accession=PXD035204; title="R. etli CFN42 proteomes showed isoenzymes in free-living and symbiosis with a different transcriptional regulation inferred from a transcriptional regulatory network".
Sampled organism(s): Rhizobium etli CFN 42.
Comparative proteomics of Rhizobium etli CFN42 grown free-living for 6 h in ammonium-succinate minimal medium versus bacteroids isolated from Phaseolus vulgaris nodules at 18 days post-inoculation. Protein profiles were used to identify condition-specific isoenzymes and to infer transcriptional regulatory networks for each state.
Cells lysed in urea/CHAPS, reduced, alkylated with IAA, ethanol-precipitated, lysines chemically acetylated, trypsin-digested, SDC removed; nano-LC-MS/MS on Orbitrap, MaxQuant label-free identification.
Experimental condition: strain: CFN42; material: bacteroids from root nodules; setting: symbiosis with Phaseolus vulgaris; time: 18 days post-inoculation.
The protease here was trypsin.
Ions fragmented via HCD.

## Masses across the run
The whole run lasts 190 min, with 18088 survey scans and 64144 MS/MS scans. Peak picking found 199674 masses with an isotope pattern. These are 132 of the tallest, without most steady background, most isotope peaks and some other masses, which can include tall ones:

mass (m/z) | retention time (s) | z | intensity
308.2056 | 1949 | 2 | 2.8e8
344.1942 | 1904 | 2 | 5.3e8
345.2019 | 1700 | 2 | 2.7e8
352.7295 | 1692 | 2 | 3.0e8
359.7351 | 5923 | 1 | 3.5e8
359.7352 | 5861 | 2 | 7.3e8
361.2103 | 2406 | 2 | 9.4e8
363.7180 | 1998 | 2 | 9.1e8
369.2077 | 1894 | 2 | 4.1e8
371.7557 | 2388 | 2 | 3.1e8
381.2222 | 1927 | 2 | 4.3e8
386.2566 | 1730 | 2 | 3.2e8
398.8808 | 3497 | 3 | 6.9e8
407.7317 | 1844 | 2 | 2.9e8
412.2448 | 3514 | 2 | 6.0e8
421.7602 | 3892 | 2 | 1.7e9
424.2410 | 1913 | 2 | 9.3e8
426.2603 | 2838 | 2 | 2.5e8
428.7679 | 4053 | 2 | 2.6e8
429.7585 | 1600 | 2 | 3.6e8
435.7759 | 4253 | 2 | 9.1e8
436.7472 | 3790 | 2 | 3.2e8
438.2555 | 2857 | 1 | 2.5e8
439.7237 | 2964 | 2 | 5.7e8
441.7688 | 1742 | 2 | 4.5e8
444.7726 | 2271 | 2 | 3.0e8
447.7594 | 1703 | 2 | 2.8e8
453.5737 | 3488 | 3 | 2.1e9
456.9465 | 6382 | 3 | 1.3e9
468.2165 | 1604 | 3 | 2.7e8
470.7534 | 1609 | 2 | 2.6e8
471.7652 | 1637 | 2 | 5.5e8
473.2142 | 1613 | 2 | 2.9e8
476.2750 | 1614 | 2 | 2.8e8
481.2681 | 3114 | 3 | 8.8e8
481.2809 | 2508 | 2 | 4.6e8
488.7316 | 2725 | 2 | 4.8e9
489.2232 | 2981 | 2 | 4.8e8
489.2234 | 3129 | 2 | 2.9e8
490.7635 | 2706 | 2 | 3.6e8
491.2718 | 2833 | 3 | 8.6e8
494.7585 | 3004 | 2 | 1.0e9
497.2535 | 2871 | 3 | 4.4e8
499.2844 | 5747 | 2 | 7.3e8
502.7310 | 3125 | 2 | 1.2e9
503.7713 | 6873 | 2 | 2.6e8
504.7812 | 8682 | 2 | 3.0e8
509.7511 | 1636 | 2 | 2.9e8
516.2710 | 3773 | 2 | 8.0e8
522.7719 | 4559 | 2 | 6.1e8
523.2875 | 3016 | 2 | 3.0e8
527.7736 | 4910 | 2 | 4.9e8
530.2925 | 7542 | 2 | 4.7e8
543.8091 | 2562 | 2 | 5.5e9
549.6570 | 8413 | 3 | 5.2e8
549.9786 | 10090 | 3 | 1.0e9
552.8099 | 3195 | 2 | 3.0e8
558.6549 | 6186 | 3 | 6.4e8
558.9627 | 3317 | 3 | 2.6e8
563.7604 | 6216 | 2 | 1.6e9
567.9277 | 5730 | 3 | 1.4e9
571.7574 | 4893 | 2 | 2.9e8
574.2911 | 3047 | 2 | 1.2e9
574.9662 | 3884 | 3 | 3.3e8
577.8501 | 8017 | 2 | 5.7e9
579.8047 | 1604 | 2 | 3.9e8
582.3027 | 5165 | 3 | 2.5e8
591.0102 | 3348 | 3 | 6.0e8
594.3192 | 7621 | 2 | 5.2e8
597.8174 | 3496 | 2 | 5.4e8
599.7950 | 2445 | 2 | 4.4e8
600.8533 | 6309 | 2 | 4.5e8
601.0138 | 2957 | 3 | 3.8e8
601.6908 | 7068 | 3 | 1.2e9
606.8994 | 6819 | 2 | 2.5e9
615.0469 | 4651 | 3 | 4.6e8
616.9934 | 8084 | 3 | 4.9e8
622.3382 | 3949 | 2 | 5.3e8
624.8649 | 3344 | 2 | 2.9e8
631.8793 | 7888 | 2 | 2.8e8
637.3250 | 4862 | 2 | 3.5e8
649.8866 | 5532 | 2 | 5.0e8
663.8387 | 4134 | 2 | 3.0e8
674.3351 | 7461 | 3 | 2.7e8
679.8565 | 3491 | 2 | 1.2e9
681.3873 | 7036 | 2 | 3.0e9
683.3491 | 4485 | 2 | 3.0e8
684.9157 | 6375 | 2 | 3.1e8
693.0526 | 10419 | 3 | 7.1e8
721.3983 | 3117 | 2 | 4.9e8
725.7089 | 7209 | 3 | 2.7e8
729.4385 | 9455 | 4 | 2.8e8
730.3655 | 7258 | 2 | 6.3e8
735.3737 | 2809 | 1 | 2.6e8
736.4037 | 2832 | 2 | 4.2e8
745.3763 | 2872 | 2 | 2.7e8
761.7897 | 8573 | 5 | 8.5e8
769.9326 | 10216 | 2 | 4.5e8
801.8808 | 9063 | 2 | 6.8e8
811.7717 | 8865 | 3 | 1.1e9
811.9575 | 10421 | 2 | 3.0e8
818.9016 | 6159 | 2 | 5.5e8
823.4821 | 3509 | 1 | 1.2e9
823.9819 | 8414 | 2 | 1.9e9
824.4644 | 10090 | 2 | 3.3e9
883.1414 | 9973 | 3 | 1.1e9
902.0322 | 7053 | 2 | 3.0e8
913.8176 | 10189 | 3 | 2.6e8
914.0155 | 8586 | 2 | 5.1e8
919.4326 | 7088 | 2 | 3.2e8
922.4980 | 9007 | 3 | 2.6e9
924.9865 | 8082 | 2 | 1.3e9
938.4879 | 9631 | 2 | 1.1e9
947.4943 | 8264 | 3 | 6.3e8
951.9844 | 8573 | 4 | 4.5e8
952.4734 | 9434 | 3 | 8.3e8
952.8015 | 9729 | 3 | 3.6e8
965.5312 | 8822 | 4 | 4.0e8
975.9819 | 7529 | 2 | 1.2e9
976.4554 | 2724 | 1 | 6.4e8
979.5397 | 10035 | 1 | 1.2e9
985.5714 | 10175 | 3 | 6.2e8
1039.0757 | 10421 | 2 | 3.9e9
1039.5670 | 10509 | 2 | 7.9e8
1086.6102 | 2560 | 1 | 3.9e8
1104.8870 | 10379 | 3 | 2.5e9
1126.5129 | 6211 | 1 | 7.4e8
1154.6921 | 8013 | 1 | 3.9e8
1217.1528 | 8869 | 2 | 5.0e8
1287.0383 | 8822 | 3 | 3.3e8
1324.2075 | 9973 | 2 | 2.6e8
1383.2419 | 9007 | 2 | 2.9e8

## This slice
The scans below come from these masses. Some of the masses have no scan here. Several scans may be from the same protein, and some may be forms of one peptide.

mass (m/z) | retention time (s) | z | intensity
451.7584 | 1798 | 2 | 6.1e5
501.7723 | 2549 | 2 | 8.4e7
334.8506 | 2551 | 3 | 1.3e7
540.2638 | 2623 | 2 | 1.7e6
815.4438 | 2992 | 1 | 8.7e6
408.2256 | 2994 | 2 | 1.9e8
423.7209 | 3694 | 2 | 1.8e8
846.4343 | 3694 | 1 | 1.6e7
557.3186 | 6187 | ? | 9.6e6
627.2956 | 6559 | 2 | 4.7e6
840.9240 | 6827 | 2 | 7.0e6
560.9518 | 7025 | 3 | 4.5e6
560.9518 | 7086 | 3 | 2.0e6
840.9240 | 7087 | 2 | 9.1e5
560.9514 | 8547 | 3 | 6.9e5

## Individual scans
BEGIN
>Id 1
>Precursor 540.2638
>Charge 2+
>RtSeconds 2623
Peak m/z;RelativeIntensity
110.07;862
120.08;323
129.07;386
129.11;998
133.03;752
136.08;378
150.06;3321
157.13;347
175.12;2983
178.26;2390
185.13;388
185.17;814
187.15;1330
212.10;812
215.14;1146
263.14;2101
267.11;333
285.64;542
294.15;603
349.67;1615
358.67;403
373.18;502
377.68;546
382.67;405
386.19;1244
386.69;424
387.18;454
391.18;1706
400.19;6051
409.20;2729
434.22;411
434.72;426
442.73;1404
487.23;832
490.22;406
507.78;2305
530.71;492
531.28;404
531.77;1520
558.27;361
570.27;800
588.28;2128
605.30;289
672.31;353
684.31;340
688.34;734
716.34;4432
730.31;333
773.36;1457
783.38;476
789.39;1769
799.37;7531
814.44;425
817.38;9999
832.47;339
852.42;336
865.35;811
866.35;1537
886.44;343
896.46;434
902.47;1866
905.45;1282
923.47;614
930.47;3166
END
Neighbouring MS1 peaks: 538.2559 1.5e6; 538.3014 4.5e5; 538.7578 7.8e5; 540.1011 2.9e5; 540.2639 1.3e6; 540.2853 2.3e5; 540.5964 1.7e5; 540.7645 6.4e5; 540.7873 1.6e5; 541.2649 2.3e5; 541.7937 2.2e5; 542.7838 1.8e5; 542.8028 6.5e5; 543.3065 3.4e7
ID: RSEGGTQTLM
Assignment confidence: firm, 99%
Close rivals: n/a
Protein: Protein FixA (RHE_PD00224, Q8KIN8)
Fragment assignments: 817.38 -> b8, 799.37 -> b8-H2O, 400.19 -> b8-H2O++, 716.34 -> b7, 150.06 -> y1, 930.47 -> b9, 409.20 -> b8++, 588.28 -> b6, 263.14 -> y2, 902.47 -> a9, 789.39 -> a8, 349.67 -> b7-H2O++, 187.15 -> internal TL-CO, 215.14 -> internal TL, 487.23 -> b5, 570.27 -> b6-H2O, 688.34 -> a7, 285.64 -> b6-H2O++, 373.18 -> b3, 358.67 -> b7++

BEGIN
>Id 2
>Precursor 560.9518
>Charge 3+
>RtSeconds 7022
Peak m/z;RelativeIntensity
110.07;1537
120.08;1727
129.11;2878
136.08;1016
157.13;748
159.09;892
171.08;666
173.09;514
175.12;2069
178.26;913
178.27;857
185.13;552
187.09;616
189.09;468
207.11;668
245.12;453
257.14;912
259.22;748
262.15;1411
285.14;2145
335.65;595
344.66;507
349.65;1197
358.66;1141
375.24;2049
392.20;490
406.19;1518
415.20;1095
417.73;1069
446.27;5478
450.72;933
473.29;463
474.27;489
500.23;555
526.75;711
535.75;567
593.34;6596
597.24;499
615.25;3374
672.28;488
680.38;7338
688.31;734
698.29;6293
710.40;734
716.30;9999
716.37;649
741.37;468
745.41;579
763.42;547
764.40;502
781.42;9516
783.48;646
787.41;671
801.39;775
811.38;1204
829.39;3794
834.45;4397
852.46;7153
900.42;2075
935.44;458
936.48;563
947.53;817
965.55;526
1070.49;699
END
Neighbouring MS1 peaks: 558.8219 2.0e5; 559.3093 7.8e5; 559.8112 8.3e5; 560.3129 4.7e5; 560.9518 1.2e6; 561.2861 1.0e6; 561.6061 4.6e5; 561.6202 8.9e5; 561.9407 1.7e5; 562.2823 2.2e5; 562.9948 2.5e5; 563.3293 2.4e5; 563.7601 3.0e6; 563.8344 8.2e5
ID: HFAGSDTLATSFALSR
Assignment confidence: firm, 99%
Close rivals: n/a
Protein: Protein FixA (RHE_PD00224, Q8KIN8)
Fragment assignments: 716.30 -> b7, 781.42 -> y7, 680.38 -> y6, 852.46 -> y8, 593.34 -> y5, 698.29 -> b7-H2O, 446.27 -> y4, 834.45 -> y8-H2O, 829.39 -> b8, 615.25 -> b6, 285.14 -> b2, 900.42 -> b9, 175.12 -> y1, 375.24 -> y3, 120.08 -> F immonium, 110.07 -> H immonium, 406.19 -> b8-H2O++, 262.15 -> y2, 811.38 -> b8-H2O, 349.65 -> b7-H2O++, 358.66 -> b7++, 415.20 -> b8++, 417.73 -> y8-H2O++, 450.72 -> b9++, 257.14 -> a2, 801.39 -> a8, 157.13 -> internal LA-CO, 688.31 -> a7, 1070.49 -> b11-H2O, 171.08 -> internal TS-H2O, 535.75 -> b11-H2O++, 500.23 -> b5, 185.13 -> internal LA, 763.42 -> y7-H2O, 965.55 -> y9, 173.09 -> internal AT, 764.40 -> y7-NH3, 597.24 -> b6-H2O, 474.27 -> y9-H2O++, 189.09 -> internal TS, 245.12 -> y2-NH3

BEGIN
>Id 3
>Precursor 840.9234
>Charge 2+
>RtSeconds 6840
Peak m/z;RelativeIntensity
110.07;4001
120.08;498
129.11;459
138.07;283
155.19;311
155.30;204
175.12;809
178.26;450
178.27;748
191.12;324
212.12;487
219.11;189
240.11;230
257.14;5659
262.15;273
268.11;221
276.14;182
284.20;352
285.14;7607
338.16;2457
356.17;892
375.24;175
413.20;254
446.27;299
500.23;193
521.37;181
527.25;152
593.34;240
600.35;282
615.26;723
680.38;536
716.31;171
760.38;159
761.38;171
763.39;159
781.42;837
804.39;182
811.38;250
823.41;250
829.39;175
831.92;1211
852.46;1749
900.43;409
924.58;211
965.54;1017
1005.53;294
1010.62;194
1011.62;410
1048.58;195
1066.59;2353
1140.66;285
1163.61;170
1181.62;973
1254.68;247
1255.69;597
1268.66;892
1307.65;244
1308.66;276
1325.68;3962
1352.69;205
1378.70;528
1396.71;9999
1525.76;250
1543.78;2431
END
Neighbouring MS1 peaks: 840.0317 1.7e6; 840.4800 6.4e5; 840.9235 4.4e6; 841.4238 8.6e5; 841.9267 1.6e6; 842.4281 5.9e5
The same neutral mass as scan 2, in a different charge state, but 3 min earlier. The peaks in common include scan 2's y2, y3, y4, y5, y6, y7, y8 and y9.
ID: HFAGSDTLATSFALSR
Assignment confidence: firm, 99%
Close rivals: n/a
Protein: Protein FixA (RHE_PD00224, Q8KIN8)
Fragment assignments: 1396.71 -> y14, 285.14 -> b2, 257.14 -> a2, 110.07 -> H immonium, 1325.68 -> y13, 338.16 -> b3-H2O, 1543.78 -> y15, 1066.59 -> y10, 852.46 -> y8, 831.92 -> precursor-H2O++, 965.54 -> y9, 1181.62 -> y11, 356.17 -> b3, 1268.66 -> y12, 781.42 -> y7, 175.12 -> y1, 615.26 -> b6, 680.38 -> y6, 1378.70 -> y14-H2O, 120.08 -> F immonium, 900.43 -> b9, 191.12 -> internal FA-CO, 446.27 -> y4, 262.15 -> y2, 413.20 -> b4, 1525.76 -> y15-H2O, 811.38 -> b8-H2O, 593.34 -> y5, 1048.58 -> y10-H2O, 500.23 -> b5, 219.11 -> internal FA, 276.14 -> internal FAG, 375.24 -> y3, 829.39 -> b8, 716.31 -> b7, 1163.61 -> y11-H2O, 763.39 -> y15-H2O++

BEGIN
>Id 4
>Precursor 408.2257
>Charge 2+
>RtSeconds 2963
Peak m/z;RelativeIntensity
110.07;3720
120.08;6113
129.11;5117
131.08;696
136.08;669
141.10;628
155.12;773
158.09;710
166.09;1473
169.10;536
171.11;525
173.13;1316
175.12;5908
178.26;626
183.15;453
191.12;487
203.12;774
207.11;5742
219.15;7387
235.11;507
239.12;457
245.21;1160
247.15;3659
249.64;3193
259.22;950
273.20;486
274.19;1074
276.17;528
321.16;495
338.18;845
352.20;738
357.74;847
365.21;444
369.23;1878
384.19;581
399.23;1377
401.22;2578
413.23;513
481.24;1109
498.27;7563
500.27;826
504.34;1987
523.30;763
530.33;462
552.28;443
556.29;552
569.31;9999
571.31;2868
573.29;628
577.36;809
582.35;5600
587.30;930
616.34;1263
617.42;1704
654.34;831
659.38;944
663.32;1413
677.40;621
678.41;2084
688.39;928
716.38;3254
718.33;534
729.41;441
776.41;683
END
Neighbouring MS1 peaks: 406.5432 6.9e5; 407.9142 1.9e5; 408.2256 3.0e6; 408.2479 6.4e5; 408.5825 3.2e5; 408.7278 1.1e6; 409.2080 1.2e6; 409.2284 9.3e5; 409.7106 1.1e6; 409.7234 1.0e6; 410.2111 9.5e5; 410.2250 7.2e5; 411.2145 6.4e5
ID: VFAPPER
Assignment confidence: firm, 99%
Close rivals: n/a
Protein: Protein FixA (RHE_PD00224, Q8KIN8)
Fragment assignments: 569.31 -> y5, 498.27 -> y4, 219.15 -> a2, 120.08 -> F immonium, 175.12 -> y1, 247.15 -> b2, 716.38 -> y6, 249.64 -> y4++, 401.22 -> y3, 481.24 -> y4-NH3, 158.09 -> y1-NH3, 141.10 -> internal AP-CO, 384.19 -> y3-NH3, 169.10 -> internal AP, 552.28 -> y5-NH3

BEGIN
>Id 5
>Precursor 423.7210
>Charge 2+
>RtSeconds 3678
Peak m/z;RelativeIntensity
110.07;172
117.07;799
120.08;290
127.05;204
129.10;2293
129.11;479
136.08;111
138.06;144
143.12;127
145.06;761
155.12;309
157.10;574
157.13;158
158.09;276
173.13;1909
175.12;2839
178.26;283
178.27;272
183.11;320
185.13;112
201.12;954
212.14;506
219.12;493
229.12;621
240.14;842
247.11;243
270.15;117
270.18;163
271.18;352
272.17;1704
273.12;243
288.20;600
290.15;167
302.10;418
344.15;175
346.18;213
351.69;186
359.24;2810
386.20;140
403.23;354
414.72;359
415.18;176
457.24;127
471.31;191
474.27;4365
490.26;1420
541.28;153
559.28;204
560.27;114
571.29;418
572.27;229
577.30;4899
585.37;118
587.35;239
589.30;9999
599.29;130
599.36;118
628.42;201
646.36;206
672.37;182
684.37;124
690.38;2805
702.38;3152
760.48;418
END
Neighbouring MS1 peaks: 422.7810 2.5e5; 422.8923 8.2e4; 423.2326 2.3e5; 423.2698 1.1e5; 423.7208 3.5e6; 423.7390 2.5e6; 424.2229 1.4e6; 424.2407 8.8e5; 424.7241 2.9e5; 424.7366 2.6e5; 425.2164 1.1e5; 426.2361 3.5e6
ID: GSLDDALR
Assignment confidence: firm, 99%
Close rivals: n/a
Protein: Protein FixA (RHE_PD00224, Q8KIN8)
Fragment assignments: 589.30 -> y5, 474.27 -> y4, 702.38 -> y6, 175.12 -> y1, 359.24 -> y3, 173.13 -> internal SL-CO, 201.12 -> internal SL, 240.14 -> b3-H2O, 117.07 -> a2, 145.06 -> b2, 229.12 -> internal LD, 288.20 -> y2, 571.29 -> y5-H2O, 302.10 -> internal DDA, 414.72 -> precursor-H2O++, 271.18 -> y2-NH3, 183.11 -> internal SL-H2O, 158.09 -> y1-NH3, 572.27 -> y5-NH3, 127.05 -> b2-H2O, 351.69 -> y6++, 415.18 -> internal LDDA, 344.15 -> internal LDD, 157.13 -> internal AL-CO, 386.20 -> y7-H2O++, 457.24 -> y4-NH3, 684.37 -> y6-H2O, 185.13 -> internal AL

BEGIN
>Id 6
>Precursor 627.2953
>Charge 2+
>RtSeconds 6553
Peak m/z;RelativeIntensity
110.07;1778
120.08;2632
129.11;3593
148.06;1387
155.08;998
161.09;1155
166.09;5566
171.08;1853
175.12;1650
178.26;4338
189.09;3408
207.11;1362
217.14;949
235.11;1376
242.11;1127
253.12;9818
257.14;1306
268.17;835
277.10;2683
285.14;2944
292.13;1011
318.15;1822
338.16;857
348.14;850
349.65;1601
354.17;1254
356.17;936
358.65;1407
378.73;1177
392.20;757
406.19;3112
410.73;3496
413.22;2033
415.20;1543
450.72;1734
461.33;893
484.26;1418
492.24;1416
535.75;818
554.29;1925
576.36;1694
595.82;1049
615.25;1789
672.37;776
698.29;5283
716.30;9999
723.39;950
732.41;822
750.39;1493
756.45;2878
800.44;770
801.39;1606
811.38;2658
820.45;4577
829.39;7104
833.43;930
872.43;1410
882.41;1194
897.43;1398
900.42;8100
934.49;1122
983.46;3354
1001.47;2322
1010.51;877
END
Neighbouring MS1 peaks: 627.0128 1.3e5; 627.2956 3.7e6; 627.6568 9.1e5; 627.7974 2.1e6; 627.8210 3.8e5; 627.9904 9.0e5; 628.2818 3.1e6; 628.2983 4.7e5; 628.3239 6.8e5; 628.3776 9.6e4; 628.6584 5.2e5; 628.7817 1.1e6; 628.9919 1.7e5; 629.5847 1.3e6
Against scan 3, this peptide measures about 427.26 Da lighter. The peaks in common include scan 3's b2, b3, b6, b7, b8 and b9. Moved by the same mass: that scan's y5 to 166.09 (y1 here), y6 to 253.12 (y2 here), y7 to 354.17 (y3 here).
ID: HFAGSDTLATSF
Assignment confidence: firm, 99%
Close rivals: n/a
Protein: Protein FixA (RHE_PD00224, Q8KIN8)
Fragment assignments: 716.30 -> b7, 253.12 -> y2, 900.42 -> b9, 829.39 -> b8, 166.09 -> y1, 698.29 -> b7-H2O, 189.09 -> internal TS, 983.46 -> b10-H2O, 406.19 -> b8-H2O++, 285.14 -> b2, 811.38 -> b8-H2O, 120.08 -> F immonium, 1001.47 -> b10, 171.08 -> internal TS-H2O, 615.25 -> b6, 110.07 -> H immonium, 450.72 -> b9++, 801.39 -> a8, 349.65 -> b7-H2O++, 415.20 -> b8++, 492.24 -> b10-H2O++, 872.43 -> a9, 358.65 -> b7++, 235.11 -> y2-H2O, 257.14 -> a2, 354.17 -> y3, 882.41 -> b9-H2O, 161.09 -> internal TS-CO, 356.17 -> b3, 338.16 -> b3-H2O, 535.75 -> b11-H2O++

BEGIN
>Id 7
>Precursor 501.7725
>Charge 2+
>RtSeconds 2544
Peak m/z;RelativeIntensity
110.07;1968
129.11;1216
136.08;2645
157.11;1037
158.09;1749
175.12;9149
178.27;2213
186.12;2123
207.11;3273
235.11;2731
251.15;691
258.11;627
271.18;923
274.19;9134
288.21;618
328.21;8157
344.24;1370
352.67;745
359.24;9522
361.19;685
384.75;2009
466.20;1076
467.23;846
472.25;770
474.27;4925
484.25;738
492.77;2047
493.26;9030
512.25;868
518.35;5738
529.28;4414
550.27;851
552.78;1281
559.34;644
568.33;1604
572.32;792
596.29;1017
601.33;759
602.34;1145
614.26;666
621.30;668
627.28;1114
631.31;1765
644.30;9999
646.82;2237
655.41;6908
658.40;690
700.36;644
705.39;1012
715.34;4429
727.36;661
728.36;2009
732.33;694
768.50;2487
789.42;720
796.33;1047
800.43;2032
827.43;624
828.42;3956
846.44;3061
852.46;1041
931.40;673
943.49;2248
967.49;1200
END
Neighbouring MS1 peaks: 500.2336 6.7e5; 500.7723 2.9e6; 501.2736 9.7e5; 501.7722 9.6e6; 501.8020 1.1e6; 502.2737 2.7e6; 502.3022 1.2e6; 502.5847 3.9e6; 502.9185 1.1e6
Against scan 5, this peptide measures about 156.10 Da heavier. Shared peaks include scan 5's y1, y2, y3 and y4.
ID: RGSLDDALR
Assignment confidence: firm, 99%
Close rivals: n/a
Protein: Protein FixA (RHE_PD00224, Q8KIN8)
Fragment assignments: 644.30 -> b6, 359.24 -> y3, 175.12 -> y1, 493.26 -> precursor-NH3++, 474.27 -> y4, 715.34 -> b7, 529.28 -> b5, 828.42 -> b8, 846.44 -> y8, 492.77 -> precursor-H2O++, 800.43 -> a8, 158.09 -> y1-NH3, 627.28 -> b6-NH3, 157.11 -> y1-H2O, 271.18 -> y2-NH3, 512.25 -> b5-NH3, 789.42 -> y7, 288.21 -> y2

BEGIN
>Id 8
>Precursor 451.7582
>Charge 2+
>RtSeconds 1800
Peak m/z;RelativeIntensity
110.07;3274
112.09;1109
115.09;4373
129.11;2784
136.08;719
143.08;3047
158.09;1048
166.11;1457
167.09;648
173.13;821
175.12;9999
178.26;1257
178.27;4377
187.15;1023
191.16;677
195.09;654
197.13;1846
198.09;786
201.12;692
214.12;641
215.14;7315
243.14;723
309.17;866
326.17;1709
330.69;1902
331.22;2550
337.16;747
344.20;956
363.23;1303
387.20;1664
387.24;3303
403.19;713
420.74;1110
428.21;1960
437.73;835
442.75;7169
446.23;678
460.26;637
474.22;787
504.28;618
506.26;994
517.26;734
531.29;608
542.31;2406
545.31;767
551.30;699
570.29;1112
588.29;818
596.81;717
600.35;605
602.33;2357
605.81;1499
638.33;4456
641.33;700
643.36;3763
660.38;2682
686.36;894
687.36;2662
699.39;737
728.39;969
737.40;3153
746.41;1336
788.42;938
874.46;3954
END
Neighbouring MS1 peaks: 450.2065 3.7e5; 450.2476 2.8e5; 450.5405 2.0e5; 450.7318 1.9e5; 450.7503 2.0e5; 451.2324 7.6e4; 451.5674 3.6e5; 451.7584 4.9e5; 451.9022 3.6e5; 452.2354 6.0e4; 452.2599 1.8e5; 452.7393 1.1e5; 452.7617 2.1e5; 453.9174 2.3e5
ID: EITVERR
Assignment confidence: firm, 98%
Close rivals: n/a
Protein: Protein FixA (RHE_PD00224, Q8KIN8)
Fragment assignments: 175.12 -> y1, 215.14 -> a2, 442.75 -> precursor-H2O++, 643.36 -> y5-NH3, 387.24 -> y6++, 660.38 -> y5, 331.22 -> y2, 542.31 -> y4-NH3, 330.69 -> y5++, 326.17 -> b3-H2O, 112.09 -> R-NH3 immonium, 158.09 -> y1-NH3, 728.39 -> b6, 243.14 -> b2, 460.26 -> y3
Probable second peptide in the scan: AAAAGHHVSVYNR (3+, m/z 451.57): 143.08 -> b2, 214.12 -> b3, 551.30 -> y4, 638.33 -> y5, 737.40 -> y6, 874.46 -> y7

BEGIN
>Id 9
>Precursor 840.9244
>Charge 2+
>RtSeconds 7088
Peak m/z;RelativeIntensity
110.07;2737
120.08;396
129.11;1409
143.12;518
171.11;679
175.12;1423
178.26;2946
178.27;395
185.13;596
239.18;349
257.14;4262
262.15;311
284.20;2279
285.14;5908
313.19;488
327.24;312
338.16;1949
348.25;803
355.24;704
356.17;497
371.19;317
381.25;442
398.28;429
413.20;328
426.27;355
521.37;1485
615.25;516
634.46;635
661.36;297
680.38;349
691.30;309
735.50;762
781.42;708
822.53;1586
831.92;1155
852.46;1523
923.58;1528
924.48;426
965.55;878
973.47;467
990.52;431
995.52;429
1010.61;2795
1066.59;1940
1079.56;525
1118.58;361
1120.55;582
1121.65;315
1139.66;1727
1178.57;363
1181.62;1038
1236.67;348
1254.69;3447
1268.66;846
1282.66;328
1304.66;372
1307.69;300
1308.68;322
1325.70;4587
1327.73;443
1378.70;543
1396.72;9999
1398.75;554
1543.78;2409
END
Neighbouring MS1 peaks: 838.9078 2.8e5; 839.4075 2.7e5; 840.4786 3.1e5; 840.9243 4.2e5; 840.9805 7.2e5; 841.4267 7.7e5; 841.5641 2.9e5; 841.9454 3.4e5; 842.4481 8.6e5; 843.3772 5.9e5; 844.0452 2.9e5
Same neutral mass as scan 2, in a different charge state. The peaks in common include that scan's b2, b6, y1, y2, y6, y7, y8 and y9.
ID: HFAGSDTLATSFALSR
Assignment confidence: firm, 99%
Close rivals: n/a
Protein: Protein FixA (RHE_PD00224, Q8KIN8)
Fragment assignments: 1396.72 -> y14, 285.14 -> b2, 257.14 -> a2, 110.07 -> H immonium, 1543.78 -> y15, 338.16 -> b3-H2O, 1066.59 -> y10, 852.46 -> y8, 175.12 -> y1, 831.92 -> precursor-H2O++, 1181.62 -> y11, 965.55 -> y9, 1268.66 -> y12, 781.42 -> y7, 185.13 -> internal LA, 1378.70 -> y14-H2O, 615.25 -> b6, 356.17 -> b3, 120.08 -> F immonium, 680.38 -> y6, 413.20 -> b4, 262.15 -> y2

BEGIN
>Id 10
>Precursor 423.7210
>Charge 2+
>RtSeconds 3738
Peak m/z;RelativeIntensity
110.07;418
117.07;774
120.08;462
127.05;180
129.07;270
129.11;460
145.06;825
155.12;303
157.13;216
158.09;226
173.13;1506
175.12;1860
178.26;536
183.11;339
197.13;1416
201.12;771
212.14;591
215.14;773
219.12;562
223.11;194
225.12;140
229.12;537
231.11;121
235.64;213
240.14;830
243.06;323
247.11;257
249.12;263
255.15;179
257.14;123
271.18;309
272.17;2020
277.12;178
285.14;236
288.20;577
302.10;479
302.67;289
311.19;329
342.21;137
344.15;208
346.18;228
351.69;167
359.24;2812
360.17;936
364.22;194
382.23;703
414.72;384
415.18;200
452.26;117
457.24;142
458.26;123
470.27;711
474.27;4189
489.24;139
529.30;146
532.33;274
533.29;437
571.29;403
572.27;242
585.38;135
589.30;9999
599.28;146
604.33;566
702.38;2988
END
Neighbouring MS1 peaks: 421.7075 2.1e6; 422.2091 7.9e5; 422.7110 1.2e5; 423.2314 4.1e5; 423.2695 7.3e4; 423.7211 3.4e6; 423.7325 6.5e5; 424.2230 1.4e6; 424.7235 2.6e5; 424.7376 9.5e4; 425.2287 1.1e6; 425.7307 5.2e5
The same precursor as scan 5. Recurring here: that scan's b2, y1, y2, y3, y4, y5, y6 and y6++.
ID: GSLDDALR
Assignment confidence: firm, 99%
Close rivals: n/a
Protein: Protein FixA (RHE_PD00224, Q8KIN8)
Fragment assignments: 589.30 -> y5, 474.27 -> y4, 702.38 -> y6, 359.24 -> y3, 175.12 -> y1, 173.13 -> internal SL-CO, 240.14 -> b3-H2O, 145.06 -> b2, 117.07 -> a2, 201.12 -> internal SL, 288.20 -> y2, 229.12 -> internal LD, 302.10 -> internal DDA, 571.29 -> y5-H2O, 414.72 -> precursor-H2O++, 183.11 -> internal SL-H2O, 271.18 -> y2-NH3, 572.27 -> y5-NH3, 158.09 -> y1-NH3, 344.15 -> internal LDD, 415.18 -> internal LDDA, 127.05 -> b2-H2O, 351.69 -> y6++, 457.24 -> y4-NH3, 342.21 -> y3-NH3

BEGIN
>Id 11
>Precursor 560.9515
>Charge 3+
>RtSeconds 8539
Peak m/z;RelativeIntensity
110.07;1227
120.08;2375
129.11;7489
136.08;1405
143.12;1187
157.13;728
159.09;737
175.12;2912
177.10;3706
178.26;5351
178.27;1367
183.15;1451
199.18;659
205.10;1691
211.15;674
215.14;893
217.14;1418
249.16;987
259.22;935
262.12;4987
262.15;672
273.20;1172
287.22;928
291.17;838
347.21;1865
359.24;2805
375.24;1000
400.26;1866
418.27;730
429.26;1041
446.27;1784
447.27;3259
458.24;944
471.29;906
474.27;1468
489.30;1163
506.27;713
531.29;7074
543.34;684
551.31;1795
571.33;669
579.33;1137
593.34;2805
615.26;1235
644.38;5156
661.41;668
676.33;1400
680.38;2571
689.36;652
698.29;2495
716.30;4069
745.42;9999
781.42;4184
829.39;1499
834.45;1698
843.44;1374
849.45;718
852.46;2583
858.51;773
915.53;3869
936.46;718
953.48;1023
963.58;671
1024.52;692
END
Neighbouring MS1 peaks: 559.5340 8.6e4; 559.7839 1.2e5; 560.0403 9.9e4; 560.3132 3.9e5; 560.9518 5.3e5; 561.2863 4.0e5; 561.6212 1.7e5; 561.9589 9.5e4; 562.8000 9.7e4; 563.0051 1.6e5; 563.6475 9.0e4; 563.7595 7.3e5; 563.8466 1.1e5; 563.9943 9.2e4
Same neutral mass as scan 3, in a different charge state, but 28 min later. Shared peaks include scan 3's y1, y2, y3, y4, y5, y6, y7 and y8.
ID: HFAGSDTLATSFALSR
Assignment confidence: firm, 99%
Close rivals: n/a
Protein: Protein FixA (RHE_PD00224, Q8KIN8)
Fragment assignments: 781.42 -> y7, 716.30 -> b7, 175.12 -> y1, 593.34 -> y5, 852.46 -> y8, 680.38 -> y6, 698.29 -> b7-H2O, 120.08 -> F immonium, 446.27 -> y4, 834.45 -> y8-H2O, 829.39 -> b8, 474.27 -> y9-H2O++, 615.26 -> b6, 110.07 -> H immonium, 375.24 -> y3, 262.15 -> y2

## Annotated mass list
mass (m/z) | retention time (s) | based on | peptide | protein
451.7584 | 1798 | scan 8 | EITVERR | Protein FixA (Q8KIN8)
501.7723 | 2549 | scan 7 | RGSLDDALR | Protein FixA (Q8KIN8)
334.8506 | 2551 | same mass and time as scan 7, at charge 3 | RGSLDDALR | Protein FixA (Q8KIN8)
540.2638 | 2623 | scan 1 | RSEGGTQTLM | Protein FixA (Q8KIN8)
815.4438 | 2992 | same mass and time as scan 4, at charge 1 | VFAPPER | Protein FixA (Q8KIN8)
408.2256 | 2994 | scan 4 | VFAPPER | Protein FixA (Q8KIN8)
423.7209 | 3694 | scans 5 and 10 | GSLDDALR | Protein FixA (Q8KIN8)
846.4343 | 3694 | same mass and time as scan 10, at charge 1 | GSLDDALR | Protein FixA (Q8KIN8)
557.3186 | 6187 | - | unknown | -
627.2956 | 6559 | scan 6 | HFAGSDTLATSF | Protein FixA (Q8KIN8)
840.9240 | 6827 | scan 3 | HFAGSDTLATSFALSR | Protein FixA (Q8KIN8)
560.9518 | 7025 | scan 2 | HFAGSDTLATSFALSR | Protein FixA (Q8KIN8)
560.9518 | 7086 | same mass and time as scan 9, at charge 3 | HFAGSDTLATSFALSR | Protein FixA (Q8KIN8)
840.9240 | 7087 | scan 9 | HFAGSDTLATSFALSR | Protein FixA (Q8KIN8)
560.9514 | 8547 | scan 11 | HFAGSDTLATSFALSR | Protein FixA (Q8KIN8)

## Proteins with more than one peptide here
- Scans 1, 2, 3, 4, 5, 6, 7, 8, 9, 10 and 11: 7 peptides of Protein FixA (RHE_PD00224, Q8KIN8). These scans cover residues 88-103, 160-175, 193-201 and 235-241 of its 282 residues.